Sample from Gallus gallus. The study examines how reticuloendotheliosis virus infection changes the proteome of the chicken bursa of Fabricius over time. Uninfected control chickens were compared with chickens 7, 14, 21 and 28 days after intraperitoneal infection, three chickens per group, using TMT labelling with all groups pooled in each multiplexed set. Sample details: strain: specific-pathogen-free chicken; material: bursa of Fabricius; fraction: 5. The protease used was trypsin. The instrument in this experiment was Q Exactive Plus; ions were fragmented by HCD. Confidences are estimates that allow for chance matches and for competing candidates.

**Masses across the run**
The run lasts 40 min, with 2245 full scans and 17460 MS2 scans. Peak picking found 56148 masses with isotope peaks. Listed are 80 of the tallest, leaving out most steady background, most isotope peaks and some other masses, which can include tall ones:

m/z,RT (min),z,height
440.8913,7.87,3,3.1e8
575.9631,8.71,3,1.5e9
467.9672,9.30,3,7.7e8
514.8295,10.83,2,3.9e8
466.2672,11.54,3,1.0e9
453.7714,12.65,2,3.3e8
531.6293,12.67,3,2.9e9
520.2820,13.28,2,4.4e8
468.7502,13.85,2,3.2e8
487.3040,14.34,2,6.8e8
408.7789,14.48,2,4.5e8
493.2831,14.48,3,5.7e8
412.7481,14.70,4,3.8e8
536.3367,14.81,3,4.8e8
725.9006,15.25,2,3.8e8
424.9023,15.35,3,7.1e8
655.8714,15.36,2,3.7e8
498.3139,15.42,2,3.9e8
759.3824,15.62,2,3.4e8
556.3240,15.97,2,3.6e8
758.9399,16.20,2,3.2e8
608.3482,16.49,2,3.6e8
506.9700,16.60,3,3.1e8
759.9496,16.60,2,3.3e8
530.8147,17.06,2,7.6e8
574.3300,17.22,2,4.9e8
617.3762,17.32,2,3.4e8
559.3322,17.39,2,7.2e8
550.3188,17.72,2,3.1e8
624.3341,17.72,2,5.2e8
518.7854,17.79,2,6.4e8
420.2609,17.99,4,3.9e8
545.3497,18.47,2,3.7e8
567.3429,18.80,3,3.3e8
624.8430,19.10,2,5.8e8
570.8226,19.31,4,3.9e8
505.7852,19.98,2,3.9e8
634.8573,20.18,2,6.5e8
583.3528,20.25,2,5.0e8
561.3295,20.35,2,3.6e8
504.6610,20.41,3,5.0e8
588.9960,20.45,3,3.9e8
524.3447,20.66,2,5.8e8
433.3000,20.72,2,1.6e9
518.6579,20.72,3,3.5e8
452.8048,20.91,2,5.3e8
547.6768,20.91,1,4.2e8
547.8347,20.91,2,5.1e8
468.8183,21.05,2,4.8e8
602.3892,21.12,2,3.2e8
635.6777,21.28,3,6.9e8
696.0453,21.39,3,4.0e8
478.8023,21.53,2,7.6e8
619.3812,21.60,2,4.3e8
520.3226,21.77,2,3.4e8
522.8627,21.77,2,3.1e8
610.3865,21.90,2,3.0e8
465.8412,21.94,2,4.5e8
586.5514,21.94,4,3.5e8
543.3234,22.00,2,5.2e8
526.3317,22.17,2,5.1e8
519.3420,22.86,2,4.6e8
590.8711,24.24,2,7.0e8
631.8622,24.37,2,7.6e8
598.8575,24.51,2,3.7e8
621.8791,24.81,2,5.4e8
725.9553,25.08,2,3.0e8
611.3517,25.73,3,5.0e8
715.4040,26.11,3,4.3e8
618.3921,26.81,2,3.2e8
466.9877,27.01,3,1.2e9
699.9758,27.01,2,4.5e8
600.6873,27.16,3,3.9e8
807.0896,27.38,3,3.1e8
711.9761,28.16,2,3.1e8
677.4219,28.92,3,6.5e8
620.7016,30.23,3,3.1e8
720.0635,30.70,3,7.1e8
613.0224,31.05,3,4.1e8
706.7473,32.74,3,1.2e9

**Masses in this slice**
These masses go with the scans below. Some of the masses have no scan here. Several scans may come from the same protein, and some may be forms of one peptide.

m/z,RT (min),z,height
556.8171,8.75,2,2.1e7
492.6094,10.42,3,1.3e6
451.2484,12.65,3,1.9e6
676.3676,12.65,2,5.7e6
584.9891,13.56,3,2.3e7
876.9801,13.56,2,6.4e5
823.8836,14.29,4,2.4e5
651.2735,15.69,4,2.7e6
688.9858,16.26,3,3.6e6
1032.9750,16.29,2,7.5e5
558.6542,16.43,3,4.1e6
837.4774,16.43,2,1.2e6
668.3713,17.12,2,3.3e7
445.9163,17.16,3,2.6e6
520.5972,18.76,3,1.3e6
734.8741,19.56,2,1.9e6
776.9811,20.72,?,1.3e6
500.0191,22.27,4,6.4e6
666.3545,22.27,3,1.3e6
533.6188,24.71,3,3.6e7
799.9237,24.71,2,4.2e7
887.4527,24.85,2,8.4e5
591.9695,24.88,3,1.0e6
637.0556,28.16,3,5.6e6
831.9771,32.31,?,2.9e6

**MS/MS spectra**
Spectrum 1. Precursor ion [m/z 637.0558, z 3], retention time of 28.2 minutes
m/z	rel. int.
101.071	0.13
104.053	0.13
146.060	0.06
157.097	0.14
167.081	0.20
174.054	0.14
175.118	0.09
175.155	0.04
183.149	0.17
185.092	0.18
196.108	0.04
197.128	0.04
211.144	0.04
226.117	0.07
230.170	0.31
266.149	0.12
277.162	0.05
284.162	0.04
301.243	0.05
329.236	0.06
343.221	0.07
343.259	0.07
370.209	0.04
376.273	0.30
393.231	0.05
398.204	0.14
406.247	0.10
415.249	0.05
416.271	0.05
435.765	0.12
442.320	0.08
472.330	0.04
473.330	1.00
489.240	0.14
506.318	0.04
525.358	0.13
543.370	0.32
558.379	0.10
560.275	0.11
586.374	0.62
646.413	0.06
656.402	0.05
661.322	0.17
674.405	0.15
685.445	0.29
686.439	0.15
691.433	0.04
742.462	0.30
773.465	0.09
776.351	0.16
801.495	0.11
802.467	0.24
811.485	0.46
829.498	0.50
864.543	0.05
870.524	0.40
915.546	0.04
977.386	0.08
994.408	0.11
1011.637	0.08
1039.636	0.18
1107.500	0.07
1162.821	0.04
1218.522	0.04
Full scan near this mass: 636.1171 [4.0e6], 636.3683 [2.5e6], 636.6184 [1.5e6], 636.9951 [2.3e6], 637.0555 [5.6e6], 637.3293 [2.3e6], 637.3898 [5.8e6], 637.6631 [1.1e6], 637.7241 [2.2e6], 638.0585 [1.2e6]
Assignments: 157.097 -> int(VG); 167.081 -> int(SP-18); 183.149 -> int(PL-28); 185.092 -> int(SP); 211.144 -> int(PL); 230.170 -> tag ion; 266.149 -> int(PSV-18); 284.162 -> int(PSV); 301.243 -> a1; 329.236 -> b1; 376.273 -> y1; 398.204 -> int(PSVN); 416.271 -> b2; 435.765 -> y6^2; 473.330 -> y2; 558.379 -> a4; 586.374 -> b4; 685.445 -> b5; 686.439 -> y4; 742.462 -> b6; 773.465 -> y5; 811.485 -> b7-18; 829.498 -> b7; 870.524 -> y6; 1011.637 -> a9; 1039.636 -> b9
Interpretation: [+229.1629]-VSGLVGSPLPSVNPK[+229.1629] (prob. 99%)
From: Protein PAT1 homolog 1 (PATL1, A0A8V0ZKB8)

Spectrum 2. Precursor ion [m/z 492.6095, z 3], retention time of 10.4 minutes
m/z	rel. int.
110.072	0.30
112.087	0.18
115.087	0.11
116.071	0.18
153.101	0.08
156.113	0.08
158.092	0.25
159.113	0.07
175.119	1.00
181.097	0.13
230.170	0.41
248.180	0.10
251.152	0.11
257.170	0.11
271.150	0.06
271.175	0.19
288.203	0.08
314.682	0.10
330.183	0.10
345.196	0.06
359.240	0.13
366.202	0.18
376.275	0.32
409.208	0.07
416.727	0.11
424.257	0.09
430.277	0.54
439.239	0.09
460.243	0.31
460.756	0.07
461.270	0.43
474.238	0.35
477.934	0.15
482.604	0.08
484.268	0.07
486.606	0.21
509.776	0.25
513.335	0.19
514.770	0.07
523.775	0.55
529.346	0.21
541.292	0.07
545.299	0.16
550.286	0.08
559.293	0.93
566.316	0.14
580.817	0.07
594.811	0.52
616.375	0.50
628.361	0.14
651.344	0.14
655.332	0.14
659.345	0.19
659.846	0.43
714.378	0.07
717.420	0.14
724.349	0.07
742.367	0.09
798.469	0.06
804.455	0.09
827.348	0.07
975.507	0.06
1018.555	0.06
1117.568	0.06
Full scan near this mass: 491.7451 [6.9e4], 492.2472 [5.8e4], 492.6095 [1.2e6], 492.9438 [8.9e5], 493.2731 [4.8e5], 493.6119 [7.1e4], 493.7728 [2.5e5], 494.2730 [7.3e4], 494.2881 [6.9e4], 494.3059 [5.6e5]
Assignments: 112.087 -> immonium R-17; 158.092 -> y1-17; 175.119 -> y1; 230.170 -> tag ion; 251.152 -> b2^2; 271.150 -> b3-17^2; 271.175 -> y2-17; 288.203 -> y2; 345.196 -> b1; 359.240 -> y3; 430.277 -> y4; 474.238 -> b7^2; 484.268 -> b2-17; 486.606 -> parent-18^3; 514.770 -> b8-18^2; 523.775 -> b8^2; 529.346 -> y5; 541.292 -> b3-17; 550.286 -> b9-18^2; 559.293 -> b9^2; 566.316 -> y11^2; 594.811 -> b10^2; 616.375 -> y6; 651.344 -> b11^2; 655.332 -> b4-17; 717.420 -> y7; 742.367 -> b5-17; 804.455 -> y8; 975.507 -> y10; 1117.568 -> b9
Interpretation: [+229.1629]-DRGNSTSVAALR (prob. 99%)
From: BCR activator of RhoGEF and GTPase (BCR, E1C0M5)

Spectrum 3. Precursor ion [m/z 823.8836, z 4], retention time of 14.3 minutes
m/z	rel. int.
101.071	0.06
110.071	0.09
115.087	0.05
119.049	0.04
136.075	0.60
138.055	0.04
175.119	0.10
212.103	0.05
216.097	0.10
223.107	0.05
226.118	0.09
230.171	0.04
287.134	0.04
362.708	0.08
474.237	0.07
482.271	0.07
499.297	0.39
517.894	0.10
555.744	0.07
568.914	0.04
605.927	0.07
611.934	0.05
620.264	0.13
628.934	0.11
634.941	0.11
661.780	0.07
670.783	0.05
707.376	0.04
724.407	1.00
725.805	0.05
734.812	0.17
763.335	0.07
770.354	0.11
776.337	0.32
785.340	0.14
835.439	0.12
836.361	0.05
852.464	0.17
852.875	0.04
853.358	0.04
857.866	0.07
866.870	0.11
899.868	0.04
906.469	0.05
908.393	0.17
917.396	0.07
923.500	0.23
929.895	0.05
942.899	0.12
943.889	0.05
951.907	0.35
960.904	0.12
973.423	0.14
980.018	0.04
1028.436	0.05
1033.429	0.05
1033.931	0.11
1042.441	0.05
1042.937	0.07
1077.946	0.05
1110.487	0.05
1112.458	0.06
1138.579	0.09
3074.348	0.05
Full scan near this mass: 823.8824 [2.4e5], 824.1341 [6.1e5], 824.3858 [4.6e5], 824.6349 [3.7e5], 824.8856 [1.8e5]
Assignments: 101.071 -> immonium Q; 110.071 -> immonium H; 136.075 -> immonium Y; 175.119 -> y1; 212.103 -> int(PN); 216.097 -> int(SQ); 226.118 -> int(QP); 230.171 -> tag ion; 287.134 -> int(ASQ); 362.708 -> y6^2; 474.237 -> b2; 482.271 -> y4-17; 499.297 -> y4; 555.744 -> b8^2; 611.934 -> b14^3; 620.264 -> b9^2; 661.780 -> b10-18^2; 670.783 -> b10^2; 707.376 -> y6-17; 724.407 -> y6; 725.805 -> b11-18^2; 734.812 -> b11^2; 776.337 -> b12-18^2; 785.340 -> b12^2; 835.439 -> y7-17; 836.361 -> b6; 852.464 -> y7; 857.866 -> b13-18^2; 866.870 -> b13^2; 906.469 -> y8-17; 908.393 -> b14-18^2; 917.396 -> b14^2; 923.500 -> y8; 951.907 -> b15-18^2; 960.904 -> b15^2; 973.423 -> b7; 1033.429 -> b16-18^2; 1033.931 -> b16-17^2; 1042.441 -> b16^2; 1042.937 -> b16^2 isotope; 1110.487 -> b8; 1112.458 -> b18-18^2; 1138.579 -> y10
Interpretation: [+229.1629]-EDSSGMHHETQTYTSYASQAQPQPNLR (prob. 99%)
From: Zona occludens protein 1 (TJP1, A0A8V1A0B4)

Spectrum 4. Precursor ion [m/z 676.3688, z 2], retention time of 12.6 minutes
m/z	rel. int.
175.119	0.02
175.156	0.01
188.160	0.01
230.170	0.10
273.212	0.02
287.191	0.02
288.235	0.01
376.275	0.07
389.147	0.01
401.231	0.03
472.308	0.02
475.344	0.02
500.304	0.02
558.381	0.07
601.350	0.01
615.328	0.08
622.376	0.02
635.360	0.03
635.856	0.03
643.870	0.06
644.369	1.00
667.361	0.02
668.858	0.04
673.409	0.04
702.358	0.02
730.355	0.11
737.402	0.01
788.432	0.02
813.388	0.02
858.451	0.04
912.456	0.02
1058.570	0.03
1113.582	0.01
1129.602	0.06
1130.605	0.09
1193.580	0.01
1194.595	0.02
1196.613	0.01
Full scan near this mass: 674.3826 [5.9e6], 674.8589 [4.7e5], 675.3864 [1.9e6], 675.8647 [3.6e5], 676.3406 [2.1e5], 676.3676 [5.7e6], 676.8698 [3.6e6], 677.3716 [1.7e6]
Assignments: 230.170 -> tag ion; 287.191 -> b1; 376.275 -> y1; 401.231 -> b2; 472.308 -> a3; 475.344 -> y2; 500.304 -> b3; 558.381 -> y3-64; 615.328 -> b4; 622.376 -> y3; 644.369 -> parent-64^2; 667.361 -> parent-18^2; 673.409 -> y4-64; 702.358 -> a5; 730.355 -> b5; 737.402 -> y4; 788.432 -> y5-64; 813.388 -> b6-64; 912.456 -> b7-64
Interpretation: [+229.1629]-GNVDDM[+15.9949]VK[+229.1629] (prob. 99%)
From: Xaa-Pro dipeptidase (RCJMB04_10d1, Q5ZKL3)

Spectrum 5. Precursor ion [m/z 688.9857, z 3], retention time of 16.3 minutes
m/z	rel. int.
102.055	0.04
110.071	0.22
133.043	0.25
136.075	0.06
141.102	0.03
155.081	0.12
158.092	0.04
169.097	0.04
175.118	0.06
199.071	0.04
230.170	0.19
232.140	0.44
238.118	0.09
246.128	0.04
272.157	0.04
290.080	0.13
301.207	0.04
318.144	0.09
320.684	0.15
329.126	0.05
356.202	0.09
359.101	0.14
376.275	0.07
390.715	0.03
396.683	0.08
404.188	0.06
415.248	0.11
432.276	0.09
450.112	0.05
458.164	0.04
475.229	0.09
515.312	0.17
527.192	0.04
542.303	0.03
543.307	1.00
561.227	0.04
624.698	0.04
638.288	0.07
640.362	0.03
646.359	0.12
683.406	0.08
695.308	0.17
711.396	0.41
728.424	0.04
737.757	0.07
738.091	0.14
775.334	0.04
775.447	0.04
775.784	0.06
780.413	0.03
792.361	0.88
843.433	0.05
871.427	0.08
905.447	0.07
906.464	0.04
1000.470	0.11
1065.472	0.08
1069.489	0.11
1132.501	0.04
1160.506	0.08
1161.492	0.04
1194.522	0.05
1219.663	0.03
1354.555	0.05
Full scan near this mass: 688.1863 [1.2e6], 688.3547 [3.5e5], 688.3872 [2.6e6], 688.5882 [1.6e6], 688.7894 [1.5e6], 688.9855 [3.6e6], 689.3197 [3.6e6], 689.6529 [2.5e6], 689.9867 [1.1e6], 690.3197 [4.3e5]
Assignments: 102.055 -> immonium E; 133.043 -> immonium C(cam); 136.075 -> immonium Y; 141.102 -> int(PA-28); 155.081 -> int(PG); 158.092 -> y1-17; 169.097 -> int(PA); 175.118 -> y1; 230.170 -> tag ion; 232.140 -> y2; 238.118 -> y5^2; 290.080 -> int(C[+57.0215]E); 301.207 -> b1; 318.144 -> int(PGY); 329.126 -> int(PAC[+57.0215]); 396.683 -> y8^2; 404.188 -> y4; 415.248 -> b3; 450.112 -> int(C[+57.0215]EC[+57.0215]); 475.229 -> y5; 515.312 -> a4; 543.307 -> b4; 561.227 -> int(PGYAGD); 638.288 -> y6; 640.362 -> b5; 683.406 -> a6; 695.308 -> y7; 711.396 -> b6; 775.334 -> y8-17; 792.361 -> y8; 843.433 -> a7; 871.427 -> b7; 905.447 -> y9; 1000.470 -> b8; 1065.472 -> y10; 1132.501 -> a9; 1160.506 -> b9; 1194.522 -> y11; 1354.555 -> y12
Interpretation: [+229.1629]-AGGQPAC[+57.0215]EC[+57.0215]LPGYAGDGR (prob. 99%)
From: Nidogen 2 (NID2, A0A8V0ZB31)

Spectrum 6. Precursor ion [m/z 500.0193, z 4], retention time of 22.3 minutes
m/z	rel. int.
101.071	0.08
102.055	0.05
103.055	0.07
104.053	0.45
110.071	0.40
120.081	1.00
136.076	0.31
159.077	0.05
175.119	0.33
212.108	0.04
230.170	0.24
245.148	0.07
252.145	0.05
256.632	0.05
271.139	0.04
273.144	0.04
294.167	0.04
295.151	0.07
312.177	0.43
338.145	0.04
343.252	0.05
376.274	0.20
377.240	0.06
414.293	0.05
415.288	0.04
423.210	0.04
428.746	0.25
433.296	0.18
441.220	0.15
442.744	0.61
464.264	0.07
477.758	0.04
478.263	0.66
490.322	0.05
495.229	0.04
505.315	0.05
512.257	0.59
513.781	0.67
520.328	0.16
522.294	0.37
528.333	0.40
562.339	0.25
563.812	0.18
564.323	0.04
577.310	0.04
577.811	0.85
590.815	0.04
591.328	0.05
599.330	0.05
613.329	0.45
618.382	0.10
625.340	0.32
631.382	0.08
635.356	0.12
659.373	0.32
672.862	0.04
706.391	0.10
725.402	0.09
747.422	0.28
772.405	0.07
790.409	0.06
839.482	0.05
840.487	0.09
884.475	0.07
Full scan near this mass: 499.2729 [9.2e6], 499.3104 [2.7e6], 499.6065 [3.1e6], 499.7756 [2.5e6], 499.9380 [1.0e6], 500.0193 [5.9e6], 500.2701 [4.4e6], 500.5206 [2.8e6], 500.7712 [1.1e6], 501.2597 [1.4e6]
Assignments: 101.071 -> immonium Q; 102.055 -> immonium E; 110.071 -> immonium H; 120.081 -> immonium F; 175.119 -> y1; 212.108 -> y3-18^2; 230.170 -> tag ion; 256.632 -> y4^2; 271.139 -> int(AAQ); 294.167 -> y2-18; 295.151 -> y2-17; 312.177 -> y2; 338.145 -> int(EHA); 377.240 -> b1; 423.210 -> y3-18; 441.220 -> y3; 442.744 -> b5^2; 478.263 -> b6^2; 490.322 -> b2; 495.229 -> y4-17; 512.257 -> y4; 513.781 -> b7^2; 577.811 -> b8^2; 613.329 -> b9^2; 618.382 -> b3; 625.340 -> y5; 747.422 -> b4; 772.405 -> y6; 884.475 -> b5
Interpretation: [+229.1629]-FLQEHAAQAFLAEHR (prob. 99%)
From: peptidylprolyl isomerase (FKBP25, Q90ZK7)

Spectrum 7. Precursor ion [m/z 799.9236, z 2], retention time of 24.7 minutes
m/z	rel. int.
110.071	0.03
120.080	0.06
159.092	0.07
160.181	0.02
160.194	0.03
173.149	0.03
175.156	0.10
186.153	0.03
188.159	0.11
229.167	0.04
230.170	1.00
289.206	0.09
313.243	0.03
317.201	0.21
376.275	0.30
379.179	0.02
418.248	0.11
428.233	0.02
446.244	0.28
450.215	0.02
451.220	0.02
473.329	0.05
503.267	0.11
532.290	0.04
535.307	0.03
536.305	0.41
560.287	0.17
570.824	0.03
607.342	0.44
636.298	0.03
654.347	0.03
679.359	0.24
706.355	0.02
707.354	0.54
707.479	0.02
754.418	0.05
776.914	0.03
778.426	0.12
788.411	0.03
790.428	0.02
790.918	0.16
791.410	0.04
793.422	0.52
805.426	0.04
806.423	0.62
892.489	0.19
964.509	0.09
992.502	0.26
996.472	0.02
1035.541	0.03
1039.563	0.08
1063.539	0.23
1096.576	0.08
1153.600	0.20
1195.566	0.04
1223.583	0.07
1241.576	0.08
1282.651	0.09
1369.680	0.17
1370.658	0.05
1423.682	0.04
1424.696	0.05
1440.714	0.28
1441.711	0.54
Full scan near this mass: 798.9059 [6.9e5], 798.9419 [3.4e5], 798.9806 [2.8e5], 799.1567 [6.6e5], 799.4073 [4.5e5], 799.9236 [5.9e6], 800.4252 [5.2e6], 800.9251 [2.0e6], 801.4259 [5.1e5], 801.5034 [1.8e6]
Assignments: 120.080 -> immonium F; 159.092 -> immonium W; 230.170 -> tag ion; 289.206 -> a1; 317.201 -> b1; 376.275 -> y1; 418.248 -> a2; 428.233 -> b2-18; 446.244 -> b2; 503.267 -> b3; 532.290 -> a4; 536.305 -> y2; 560.287 -> b4; 607.342 -> y3; 679.359 -> a5; 707.354 -> b5; 778.426 -> a6; 788.411 -> b6-18; 790.918 -> parent-18^2; 791.410 -> parent-17^2; 793.422 -> y4; 806.423 -> b6; 892.489 -> y5; 964.509 -> a7; 992.502 -> b7; 1035.541 -> a8; 1039.563 -> y6; 1063.539 -> b8; 1096.576 -> y7; 1153.600 -> y8; 1282.651 -> y9
Interpretation: [+229.1629]-SEGGFVWAC[+57.0215]K[+229.1629] (prob. 99%)
From: Isocitrate dehydrogenase [NADP] (IDH1, A0A8V0ZPK4)

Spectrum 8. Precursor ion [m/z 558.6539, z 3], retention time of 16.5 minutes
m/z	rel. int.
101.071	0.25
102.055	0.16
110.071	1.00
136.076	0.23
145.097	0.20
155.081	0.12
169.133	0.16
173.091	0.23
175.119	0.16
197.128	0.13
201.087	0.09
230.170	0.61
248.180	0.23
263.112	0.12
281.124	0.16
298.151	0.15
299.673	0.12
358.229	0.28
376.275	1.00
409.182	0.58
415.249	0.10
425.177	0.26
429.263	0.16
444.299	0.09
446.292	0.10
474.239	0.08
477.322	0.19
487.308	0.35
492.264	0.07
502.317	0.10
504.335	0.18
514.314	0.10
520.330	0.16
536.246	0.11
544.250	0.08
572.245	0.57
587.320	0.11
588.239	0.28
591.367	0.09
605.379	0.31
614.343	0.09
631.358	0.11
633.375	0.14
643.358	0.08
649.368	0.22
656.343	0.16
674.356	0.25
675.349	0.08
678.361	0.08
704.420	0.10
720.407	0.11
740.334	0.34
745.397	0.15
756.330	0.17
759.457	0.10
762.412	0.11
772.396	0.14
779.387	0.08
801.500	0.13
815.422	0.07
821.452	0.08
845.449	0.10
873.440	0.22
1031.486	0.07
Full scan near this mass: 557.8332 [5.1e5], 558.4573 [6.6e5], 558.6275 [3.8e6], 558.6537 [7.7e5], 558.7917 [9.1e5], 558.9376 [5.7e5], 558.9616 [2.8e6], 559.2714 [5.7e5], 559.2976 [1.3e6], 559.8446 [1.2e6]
Assignments: 101.071 -> immonium Q; 102.055 -> immonium E; 230.170 -> tag ion; 376.275 -> y1; 474.239 -> b2; 477.322 -> y2; 587.320 -> b3; 605.379 -> y3; 649.368 -> y10-18^2; 656.343 -> b4-18; 674.356 -> b4; 745.397 -> b5; 801.500 -> y5; 845.449 -> a6; 873.440 -> b6
Interpretation: [+229.1629]-EDLSAQPVQTK[+229.1629] (prob. 99%)
From: Zona occludens protein 1 (TJP1, A0A8V1A0B4)

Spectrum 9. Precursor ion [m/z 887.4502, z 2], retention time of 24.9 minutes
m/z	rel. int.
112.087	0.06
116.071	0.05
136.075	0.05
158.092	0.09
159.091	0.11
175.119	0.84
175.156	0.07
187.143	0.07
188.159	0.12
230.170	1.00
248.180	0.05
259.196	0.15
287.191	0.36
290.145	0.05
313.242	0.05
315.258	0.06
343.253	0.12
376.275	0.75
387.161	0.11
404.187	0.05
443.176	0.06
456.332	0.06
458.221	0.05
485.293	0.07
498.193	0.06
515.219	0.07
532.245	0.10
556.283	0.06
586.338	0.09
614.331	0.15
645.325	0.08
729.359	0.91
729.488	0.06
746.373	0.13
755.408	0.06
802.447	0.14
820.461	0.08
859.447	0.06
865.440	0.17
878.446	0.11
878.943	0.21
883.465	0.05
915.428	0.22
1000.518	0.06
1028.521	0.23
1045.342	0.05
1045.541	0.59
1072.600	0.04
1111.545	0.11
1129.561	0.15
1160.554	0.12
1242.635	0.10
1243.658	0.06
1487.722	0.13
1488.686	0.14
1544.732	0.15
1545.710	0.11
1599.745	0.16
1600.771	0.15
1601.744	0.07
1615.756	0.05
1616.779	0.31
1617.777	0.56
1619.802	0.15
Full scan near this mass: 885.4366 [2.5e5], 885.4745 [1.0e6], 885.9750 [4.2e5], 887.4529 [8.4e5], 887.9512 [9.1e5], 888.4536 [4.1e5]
Assignments: 112.087 -> immonium R-17; 158.092 -> y1-17; 159.091 -> immonium W; 175.119 -> y1; 230.170 -> tag ion; 259.196 -> a1; 287.191 -> b1; 290.145 -> y2; 387.161 -> y3-17; 404.187 -> y3; 443.176 -> int(PTED); 485.293 -> b3; 515.219 -> y4-17; 532.245 -> y4; 586.338 -> a4; 614.331 -> b4; 645.325 -> y5; 729.359 -> b5; 746.373 -> y6; 859.447 -> y7; 878.446 -> parent-18^2; 878.943 -> parent-17^2; 915.428 -> b6; 1000.518 -> a7; 1028.521 -> b7; 1045.541 -> y8; 1111.545 -> b8-18; 1129.561 -> b8; 1160.554 -> y9; 1242.635 -> b9; 1487.722 -> y12; 1599.745 -> b12
Interpretation: [+229.1629]-GPTEDWLTIQNDR (prob. 99%)
From: Carbohydrate sulfotransferase (LOC101747844, F1NY83)

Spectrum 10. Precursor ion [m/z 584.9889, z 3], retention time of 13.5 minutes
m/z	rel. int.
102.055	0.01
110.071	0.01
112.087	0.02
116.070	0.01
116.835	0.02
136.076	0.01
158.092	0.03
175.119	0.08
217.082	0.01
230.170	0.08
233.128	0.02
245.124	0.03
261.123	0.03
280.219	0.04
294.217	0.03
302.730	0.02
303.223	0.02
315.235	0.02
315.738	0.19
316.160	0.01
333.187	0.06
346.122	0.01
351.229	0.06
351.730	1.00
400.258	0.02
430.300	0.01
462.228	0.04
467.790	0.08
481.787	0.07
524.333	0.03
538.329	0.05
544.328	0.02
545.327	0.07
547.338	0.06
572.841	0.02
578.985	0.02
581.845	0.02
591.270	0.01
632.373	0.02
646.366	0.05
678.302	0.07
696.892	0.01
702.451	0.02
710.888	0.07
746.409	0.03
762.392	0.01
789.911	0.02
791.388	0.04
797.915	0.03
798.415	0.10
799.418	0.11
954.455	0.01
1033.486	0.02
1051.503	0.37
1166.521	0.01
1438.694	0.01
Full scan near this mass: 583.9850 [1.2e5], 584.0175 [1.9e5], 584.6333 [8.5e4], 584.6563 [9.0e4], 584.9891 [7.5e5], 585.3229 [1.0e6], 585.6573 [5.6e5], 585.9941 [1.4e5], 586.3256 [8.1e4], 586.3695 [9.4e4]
Assignments: 102.055 -> immonium E; 112.087 -> immonium R-17; 136.076 -> immonium Y; 158.092 -> y1-17; 175.119 -> y1; 217.082 -> int(SE); 230.170 -> tag ion; 233.128 -> int(PY-28); 245.124 -> y2-17; 261.123 -> int(PY); 294.217 -> b1^2; 316.160 -> y3-17; 333.187 -> y3; 346.122 -> int(SEE); 351.730 -> b2^2; 400.258 -> b3^2; 462.228 -> y4; 481.787 -> b4^2; 538.329 -> b5^2; 572.841 -> b6-18^2; 578.985 -> parent-18^3; 581.845 -> b6^2; 591.270 -> y5; 646.366 -> b7^2; 678.302 -> y6; 702.451 -> b2; 710.888 -> b8^2; 746.409 -> b9^2; 791.388 -> y7; 954.455 -> y8; 1033.486 -> y9-18; 1051.503 -> y9; 1166.521 -> y10
Interpretation: [+229.1629]-K[+229.1629]DPYISEEASR (prob. 99%)
From: Zona occludens protein 1 (TJP1, A0A8V1A0B4)

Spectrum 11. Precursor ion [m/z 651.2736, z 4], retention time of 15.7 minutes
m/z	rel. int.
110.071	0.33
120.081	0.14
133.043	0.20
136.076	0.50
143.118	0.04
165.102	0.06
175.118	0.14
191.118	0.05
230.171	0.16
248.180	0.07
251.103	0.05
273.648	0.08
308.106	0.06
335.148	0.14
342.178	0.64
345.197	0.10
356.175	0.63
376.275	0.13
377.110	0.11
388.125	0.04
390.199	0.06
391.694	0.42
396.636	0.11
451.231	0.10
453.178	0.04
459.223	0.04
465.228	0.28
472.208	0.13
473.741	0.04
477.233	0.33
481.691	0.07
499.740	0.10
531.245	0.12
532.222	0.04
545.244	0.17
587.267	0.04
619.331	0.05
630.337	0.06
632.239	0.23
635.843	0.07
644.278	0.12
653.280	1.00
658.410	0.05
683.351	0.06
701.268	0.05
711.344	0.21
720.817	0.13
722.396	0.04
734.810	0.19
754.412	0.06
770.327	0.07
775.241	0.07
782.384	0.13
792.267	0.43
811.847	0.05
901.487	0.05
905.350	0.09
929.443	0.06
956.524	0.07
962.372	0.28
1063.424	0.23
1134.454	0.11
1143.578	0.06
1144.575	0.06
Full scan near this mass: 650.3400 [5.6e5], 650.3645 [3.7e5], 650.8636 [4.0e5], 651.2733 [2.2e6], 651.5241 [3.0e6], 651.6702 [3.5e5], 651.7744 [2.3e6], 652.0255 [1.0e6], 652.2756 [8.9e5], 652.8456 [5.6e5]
Assignments: 110.071 -> immonium H; 120.081 -> immonium F; 133.043 -> immonium C(cam); 136.076 -> immonium Y; 175.118 -> y1; 230.171 -> tag ion; 308.106 -> y4-17^2; 335.148 -> y2; 356.175 -> b4^2; 377.110 -> int(C[+57.0215]TD); 388.125 -> y5-17^2; 390.199 -> b1; 391.694 -> b5^2; 396.636 -> y5^2; 453.178 -> y6^2; 459.223 -> b2-18; 465.228 -> b6^2; 472.208 -> y3; 477.233 -> b2; 481.691 -> y7^2; 545.244 -> b7^2; 632.239 -> y4; 644.278 -> b9-18^2; 653.280 -> b9^2; 683.351 -> a4; 711.344 -> b4; 734.810 -> b10^2; 770.327 -> b11^2; 775.241 -> y5-17; 782.384 -> b5; 792.267 -> y5; 811.847 -> b12-18^2; 905.350 -> y6; 929.443 -> b6; 962.372 -> y7; 1063.424 -> y8; 1134.454 -> y9
Interpretation: [+229.1629]-C[+57.0215]SPHAFC[+57.0215]TDYATGLC[+57.0215]C[+57.0215]HC[+57.0215]R (prob. 99%)
From: Nidogen 2 (NID2, A0A8V0ZB31)

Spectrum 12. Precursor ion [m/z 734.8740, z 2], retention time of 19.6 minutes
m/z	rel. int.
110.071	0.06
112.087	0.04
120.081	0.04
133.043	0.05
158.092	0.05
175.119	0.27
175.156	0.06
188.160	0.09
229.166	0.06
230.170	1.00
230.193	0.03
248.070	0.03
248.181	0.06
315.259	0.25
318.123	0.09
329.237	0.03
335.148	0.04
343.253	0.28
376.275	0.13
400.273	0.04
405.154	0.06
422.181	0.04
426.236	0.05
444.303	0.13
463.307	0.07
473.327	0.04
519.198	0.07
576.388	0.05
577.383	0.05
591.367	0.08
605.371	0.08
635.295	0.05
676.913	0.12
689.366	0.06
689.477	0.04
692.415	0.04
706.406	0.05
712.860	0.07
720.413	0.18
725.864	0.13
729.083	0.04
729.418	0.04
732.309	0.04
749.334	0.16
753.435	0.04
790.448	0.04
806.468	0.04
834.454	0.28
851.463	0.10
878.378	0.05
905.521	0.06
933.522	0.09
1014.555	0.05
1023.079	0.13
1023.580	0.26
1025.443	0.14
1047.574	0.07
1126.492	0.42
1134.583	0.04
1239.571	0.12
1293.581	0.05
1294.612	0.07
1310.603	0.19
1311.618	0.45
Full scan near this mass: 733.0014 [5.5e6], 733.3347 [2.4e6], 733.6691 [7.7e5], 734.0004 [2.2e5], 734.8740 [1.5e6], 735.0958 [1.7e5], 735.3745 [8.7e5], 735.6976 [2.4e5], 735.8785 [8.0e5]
Assignments: 112.087 -> immonium R-17; 120.081 -> immonium F; 133.043 -> immonium C(cam); 158.092 -> y1-17; 175.119 -> y1; 230.170 -> tag ion; 248.070 -> int(SC[+57.0215]); 315.259 -> a1; 318.123 -> y2-17; 335.148 -> y2; 343.253 -> b1; 405.154 -> y3-17; 422.181 -> y3; 444.303 -> b2; 519.198 -> y4-17; 591.367 -> b3; 635.295 -> y5; 692.415 -> a4; 720.413 -> b4; 725.864 -> parent-18^2; 732.309 -> y6-17; 749.334 -> y6; 834.454 -> b5; 878.378 -> y7; 905.521 -> a6; 933.522 -> b6; 1025.443 -> y8; 1047.574 -> b7; 1126.492 -> y9; 1294.612 -> b9
Interpretation: [+229.1629]-ITFENVNSC[+57.0215]R (prob. 99%)
From: Ankyrin repeat domain 13A (ANKRD13A, A0A8V0ZT30)

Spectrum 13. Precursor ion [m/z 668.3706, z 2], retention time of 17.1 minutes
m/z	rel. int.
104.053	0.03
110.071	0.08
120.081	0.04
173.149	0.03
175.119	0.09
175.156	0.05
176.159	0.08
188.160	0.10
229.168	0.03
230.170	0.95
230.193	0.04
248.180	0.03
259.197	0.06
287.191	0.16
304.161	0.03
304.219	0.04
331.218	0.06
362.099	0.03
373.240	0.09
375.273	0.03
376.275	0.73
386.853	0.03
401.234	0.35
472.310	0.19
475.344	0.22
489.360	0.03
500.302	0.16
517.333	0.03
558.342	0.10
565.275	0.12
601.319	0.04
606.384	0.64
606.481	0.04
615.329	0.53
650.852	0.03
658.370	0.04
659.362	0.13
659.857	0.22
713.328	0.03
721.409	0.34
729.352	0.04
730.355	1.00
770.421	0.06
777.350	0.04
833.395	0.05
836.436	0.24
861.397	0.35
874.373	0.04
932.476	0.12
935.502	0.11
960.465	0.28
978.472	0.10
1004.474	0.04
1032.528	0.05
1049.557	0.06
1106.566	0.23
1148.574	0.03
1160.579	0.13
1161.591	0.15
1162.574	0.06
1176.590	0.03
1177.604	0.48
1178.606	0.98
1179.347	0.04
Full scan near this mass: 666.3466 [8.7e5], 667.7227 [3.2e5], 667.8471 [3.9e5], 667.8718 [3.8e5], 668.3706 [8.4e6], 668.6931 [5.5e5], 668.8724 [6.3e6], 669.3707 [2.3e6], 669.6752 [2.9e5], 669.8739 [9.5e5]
Relative to scan 4, the neutral mass is about 16.00 Da lighter. Recurring here: that scan's b1, b2, b3, b4, b5, y1 and y2. Shifted by that mass: that scan's y3 to 606.384, y4 to 721.409.
Assignments: 104.053 -> immonium M; 230.170 -> tag ion; 259.197 -> a1; 287.191 -> b1; 362.099 -> int(DDM); 373.240 -> a2; 376.275 -> y1; 401.234 -> b2; 472.310 -> a3; 475.344 -> y2; 500.302 -> b3; 606.384 -> y3; 615.329 -> b4; 659.362 -> parent-18^2; 659.857 -> parent-17^2; 713.328 -> b5-17; 721.409 -> y4; 730.355 -> b5; 833.395 -> a6; 836.436 -> y5; 861.397 -> b6; 935.502 -> y6; 960.465 -> b7; 1032.528 -> y7-17; 1049.557 -> y7
Interpretation: [+229.1629]-GNVDDMVK[+229.1629] (prob. 99%)
From: Xaa-Pro dipeptidase (RCJMB04_10d1, Q5ZKL3)

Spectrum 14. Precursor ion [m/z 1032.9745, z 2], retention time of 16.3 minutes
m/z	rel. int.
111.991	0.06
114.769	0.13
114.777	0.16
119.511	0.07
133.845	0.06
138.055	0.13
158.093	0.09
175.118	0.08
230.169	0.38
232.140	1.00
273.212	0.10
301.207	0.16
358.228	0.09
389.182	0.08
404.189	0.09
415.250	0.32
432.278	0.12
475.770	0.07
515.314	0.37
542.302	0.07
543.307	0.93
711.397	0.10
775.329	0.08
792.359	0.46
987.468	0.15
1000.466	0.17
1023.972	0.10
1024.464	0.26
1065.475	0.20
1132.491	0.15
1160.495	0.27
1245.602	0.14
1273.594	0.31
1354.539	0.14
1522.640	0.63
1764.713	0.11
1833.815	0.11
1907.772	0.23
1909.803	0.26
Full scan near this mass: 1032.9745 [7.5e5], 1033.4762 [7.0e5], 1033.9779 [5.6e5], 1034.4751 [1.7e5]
Same neutral mass as scan 5, at another charge and at about the same time. Recurring here: that scan's b8, b9, y1, y2, y4, y8, y10 and y12.
Assignments: 158.093 -> y1-17; 175.118 -> y1; 230.169 -> tag ion; 232.140 -> y2; 273.212 -> a1; 301.207 -> b1; 358.228 -> b2; 389.182 -> int(PGYA); 404.189 -> y4; 415.250 -> b3; 515.314 -> a4; 543.307 -> b4; 711.397 -> b6; 775.329 -> y8-17; 792.359 -> y8; 1000.466 -> b8; 1023.972 -> parent-18^2; 1024.464 -> parent-17^2; 1065.475 -> y10; 1160.495 -> b9; 1273.594 -> b10; 1354.539 -> y12; 1522.640 -> y14; 1764.713 -> y17; 1833.815 -> b16
Interpretation: [+229.1629]-AGGQPAC[+57.0215]EC[+57.0215]LPGYAGDGR (prob. 99%)
From: Nidogen 2 (NID2, A0A8V0ZB31)

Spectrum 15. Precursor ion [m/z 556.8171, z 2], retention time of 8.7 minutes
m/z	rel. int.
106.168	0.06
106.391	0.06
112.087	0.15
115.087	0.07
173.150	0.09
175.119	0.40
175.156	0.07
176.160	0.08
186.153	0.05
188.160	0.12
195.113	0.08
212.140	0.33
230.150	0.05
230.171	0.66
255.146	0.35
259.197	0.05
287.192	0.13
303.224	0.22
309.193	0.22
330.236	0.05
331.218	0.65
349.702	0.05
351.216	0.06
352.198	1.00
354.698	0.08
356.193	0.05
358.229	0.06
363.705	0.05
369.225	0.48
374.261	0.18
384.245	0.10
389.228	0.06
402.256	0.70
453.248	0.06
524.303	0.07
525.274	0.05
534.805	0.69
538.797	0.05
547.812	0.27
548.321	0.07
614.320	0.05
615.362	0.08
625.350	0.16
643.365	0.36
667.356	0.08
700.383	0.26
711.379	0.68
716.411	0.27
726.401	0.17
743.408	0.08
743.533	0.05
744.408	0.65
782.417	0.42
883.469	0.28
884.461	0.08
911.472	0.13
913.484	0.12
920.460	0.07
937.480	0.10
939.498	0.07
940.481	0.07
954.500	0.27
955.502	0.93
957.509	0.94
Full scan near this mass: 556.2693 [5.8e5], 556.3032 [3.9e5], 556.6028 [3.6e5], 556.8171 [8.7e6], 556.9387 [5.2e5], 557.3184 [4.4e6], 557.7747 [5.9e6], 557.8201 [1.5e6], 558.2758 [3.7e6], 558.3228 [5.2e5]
Assignments: 112.087 -> immonium R-17; 175.119 -> y1; 195.113 -> int(PP); 230.171 -> tag ion; 255.146 -> y2-17; 303.224 -> a1; 331.218 -> b1; 351.216 -> y3-18; 352.198 -> y3-17; 356.193 -> y7^2; 369.225 -> y3; 374.261 -> a2; 384.245 -> b2-18; 402.256 -> b2; 453.248 -> y4-17; 547.812 -> parent-18^2; 614.320 -> y6; 625.350 -> b5-18; 643.365 -> b5; 711.379 -> y7; 716.411 -> a6; 726.401 -> b6-18; 744.408 -> b6; 782.417 -> y8
Interpretation: [+229.1629]-TAPGSTPPR (prob. 99%)
From: Nidogen 2 (NID2, A0A8V0ZB31)

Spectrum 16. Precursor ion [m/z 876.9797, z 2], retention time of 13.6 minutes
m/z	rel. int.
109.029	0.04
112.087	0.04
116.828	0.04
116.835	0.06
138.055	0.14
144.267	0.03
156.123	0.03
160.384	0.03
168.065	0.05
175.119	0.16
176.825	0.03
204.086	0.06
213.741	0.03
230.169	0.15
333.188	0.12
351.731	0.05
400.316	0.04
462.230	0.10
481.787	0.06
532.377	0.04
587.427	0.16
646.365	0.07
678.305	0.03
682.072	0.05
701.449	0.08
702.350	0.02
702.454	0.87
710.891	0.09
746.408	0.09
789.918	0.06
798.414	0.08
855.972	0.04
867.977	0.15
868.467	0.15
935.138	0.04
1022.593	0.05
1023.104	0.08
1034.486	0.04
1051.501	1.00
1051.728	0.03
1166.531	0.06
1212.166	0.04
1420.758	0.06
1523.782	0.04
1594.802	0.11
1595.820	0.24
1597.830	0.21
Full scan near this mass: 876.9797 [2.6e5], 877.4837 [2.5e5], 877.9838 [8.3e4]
Same neutral mass as scan 10, in a different charge state and at about the same time. Shared peaks include that scan's b8^2, b9^2, y1, y3, y4, y6, y9 and y10.
Assignments: 112.087 -> immonium R-17; 175.119 -> y1; 230.169 -> tag ion; 333.188 -> y3; 462.230 -> y4; 587.427 -> b1; 646.365 -> b7^2; 678.305 -> y6; 702.454 -> b2; 710.891 -> b8^2; 746.408 -> b9^2; 789.918 -> b10^2; 867.977 -> parent-18^2; 868.467 -> parent-17^2; 1034.486 -> y9-17; 1051.501 -> y9; 1166.531 -> y10; 1420.758 -> b8
Interpretation: [+229.1629]-K[+229.1629]DPYISEEASR (prob. 99%)
From: Zona occludens protein 1 (TJP1, A0A8V1A0B4)

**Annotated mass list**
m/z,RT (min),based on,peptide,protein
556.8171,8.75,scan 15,[+229.1629]-TAPGSTPPR,NID2
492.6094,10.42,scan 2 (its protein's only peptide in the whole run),[+229.1629]-DRGNSTSVAALR,BCR (rests on one peptide)
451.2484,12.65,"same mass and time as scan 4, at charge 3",[+229.1629]-GNVDDM[+15.9949]VK[+229.1629],Xaa-Pro dipeptidase (Q5ZKL3)
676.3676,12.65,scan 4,[+229.1629]-GNVDDM[+15.9949]VK[+229.1629],Xaa-Pro dipeptidase (Q5ZKL3)
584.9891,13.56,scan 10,[+229.1629]-K[+229.1629]DPYISEEASR,TJP1
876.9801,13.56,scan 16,[+229.1629]-K[+229.1629]DPYISEEASR,TJP1
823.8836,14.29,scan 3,[+229.1629]-EDSSGMHHETQTYTSYASQAQPQPNLR,TJP1
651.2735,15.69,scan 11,[+229.1629]-C[+57.0215]SPHAFC[+57.0215]TDYATGLC[+57.0215]C[+57.0215]HC[+57.0215]R,NID2
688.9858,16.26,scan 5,[+229.1629]-AGGQPAC[+57.0215]EC[+57.0215]LPGYAGDGR,NID2
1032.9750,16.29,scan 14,[+229.1629]-AGGQPAC[+57.0215]EC[+57.0215]LPGYAGDGR,NID2
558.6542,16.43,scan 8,[+229.1629]-EDLSAQPVQTK[+229.1629],TJP1
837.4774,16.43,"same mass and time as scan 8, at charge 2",[+229.1629]-EDLSAQPVQTK[+229.1629],TJP1
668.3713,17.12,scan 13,[+229.1629]-GNVDDMVK[+229.1629],Xaa-Pro dipeptidase (Q5ZKL3)
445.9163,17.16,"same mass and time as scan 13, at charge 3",[+229.1629]-GNVDDMVK[+229.1629],Xaa-Pro dipeptidase (Q5ZKL3)
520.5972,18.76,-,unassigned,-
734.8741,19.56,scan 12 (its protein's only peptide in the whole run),[+229.1629]-ITFENVNSC[+57.0215]R,ANKRD13A (rests on one peptide)
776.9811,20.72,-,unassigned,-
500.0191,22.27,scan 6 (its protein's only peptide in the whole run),[+229.1629]-FLQEHAAQAFLAEHR,FKBP25 (rests on one peptide)
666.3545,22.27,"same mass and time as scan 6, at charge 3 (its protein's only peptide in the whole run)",[+229.1629]-FLQEHAAQAFLAEHR,FKBP25 (rests on one peptide)
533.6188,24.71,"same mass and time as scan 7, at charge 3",[+229.1629]-SEGGFVWAC[+57.0215]K[+229.1629],IDH1
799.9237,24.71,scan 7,[+229.1629]-SEGGFVWAC[+57.0215]K[+229.1629],IDH1
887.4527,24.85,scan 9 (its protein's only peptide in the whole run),[+229.1629]-GPTEDWLTIQNDR,Carbohydrate sulfotransferase (F1NY83) (rests on one peptide)
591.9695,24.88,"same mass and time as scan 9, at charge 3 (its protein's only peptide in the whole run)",[+229.1629]-GPTEDWLTIQNDR,Carbohydrate sulfotransferase (F1NY83) (rests on one peptide)
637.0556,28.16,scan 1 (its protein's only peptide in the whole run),[+229.1629]-VSGLVGSPLPSVNPK[+229.1629],PATL1 (rests on one peptide)
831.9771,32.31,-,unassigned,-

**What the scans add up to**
- Scans 3, 8, 10 and 16: 3 peptides of Zona occludens protein 1 (TJP1, A0A8V1A0B4). These scans cover residues 818-828, 1082-1108 and 1125-1135 of its 1887 residues.
- Scans 5, 11, 14 and 15: 3 peptides of Nidogen 2 (NID2, A0A8V0ZB31). These scans cover residues 374-392, 748-765 and 947-955 of its 1325 residues.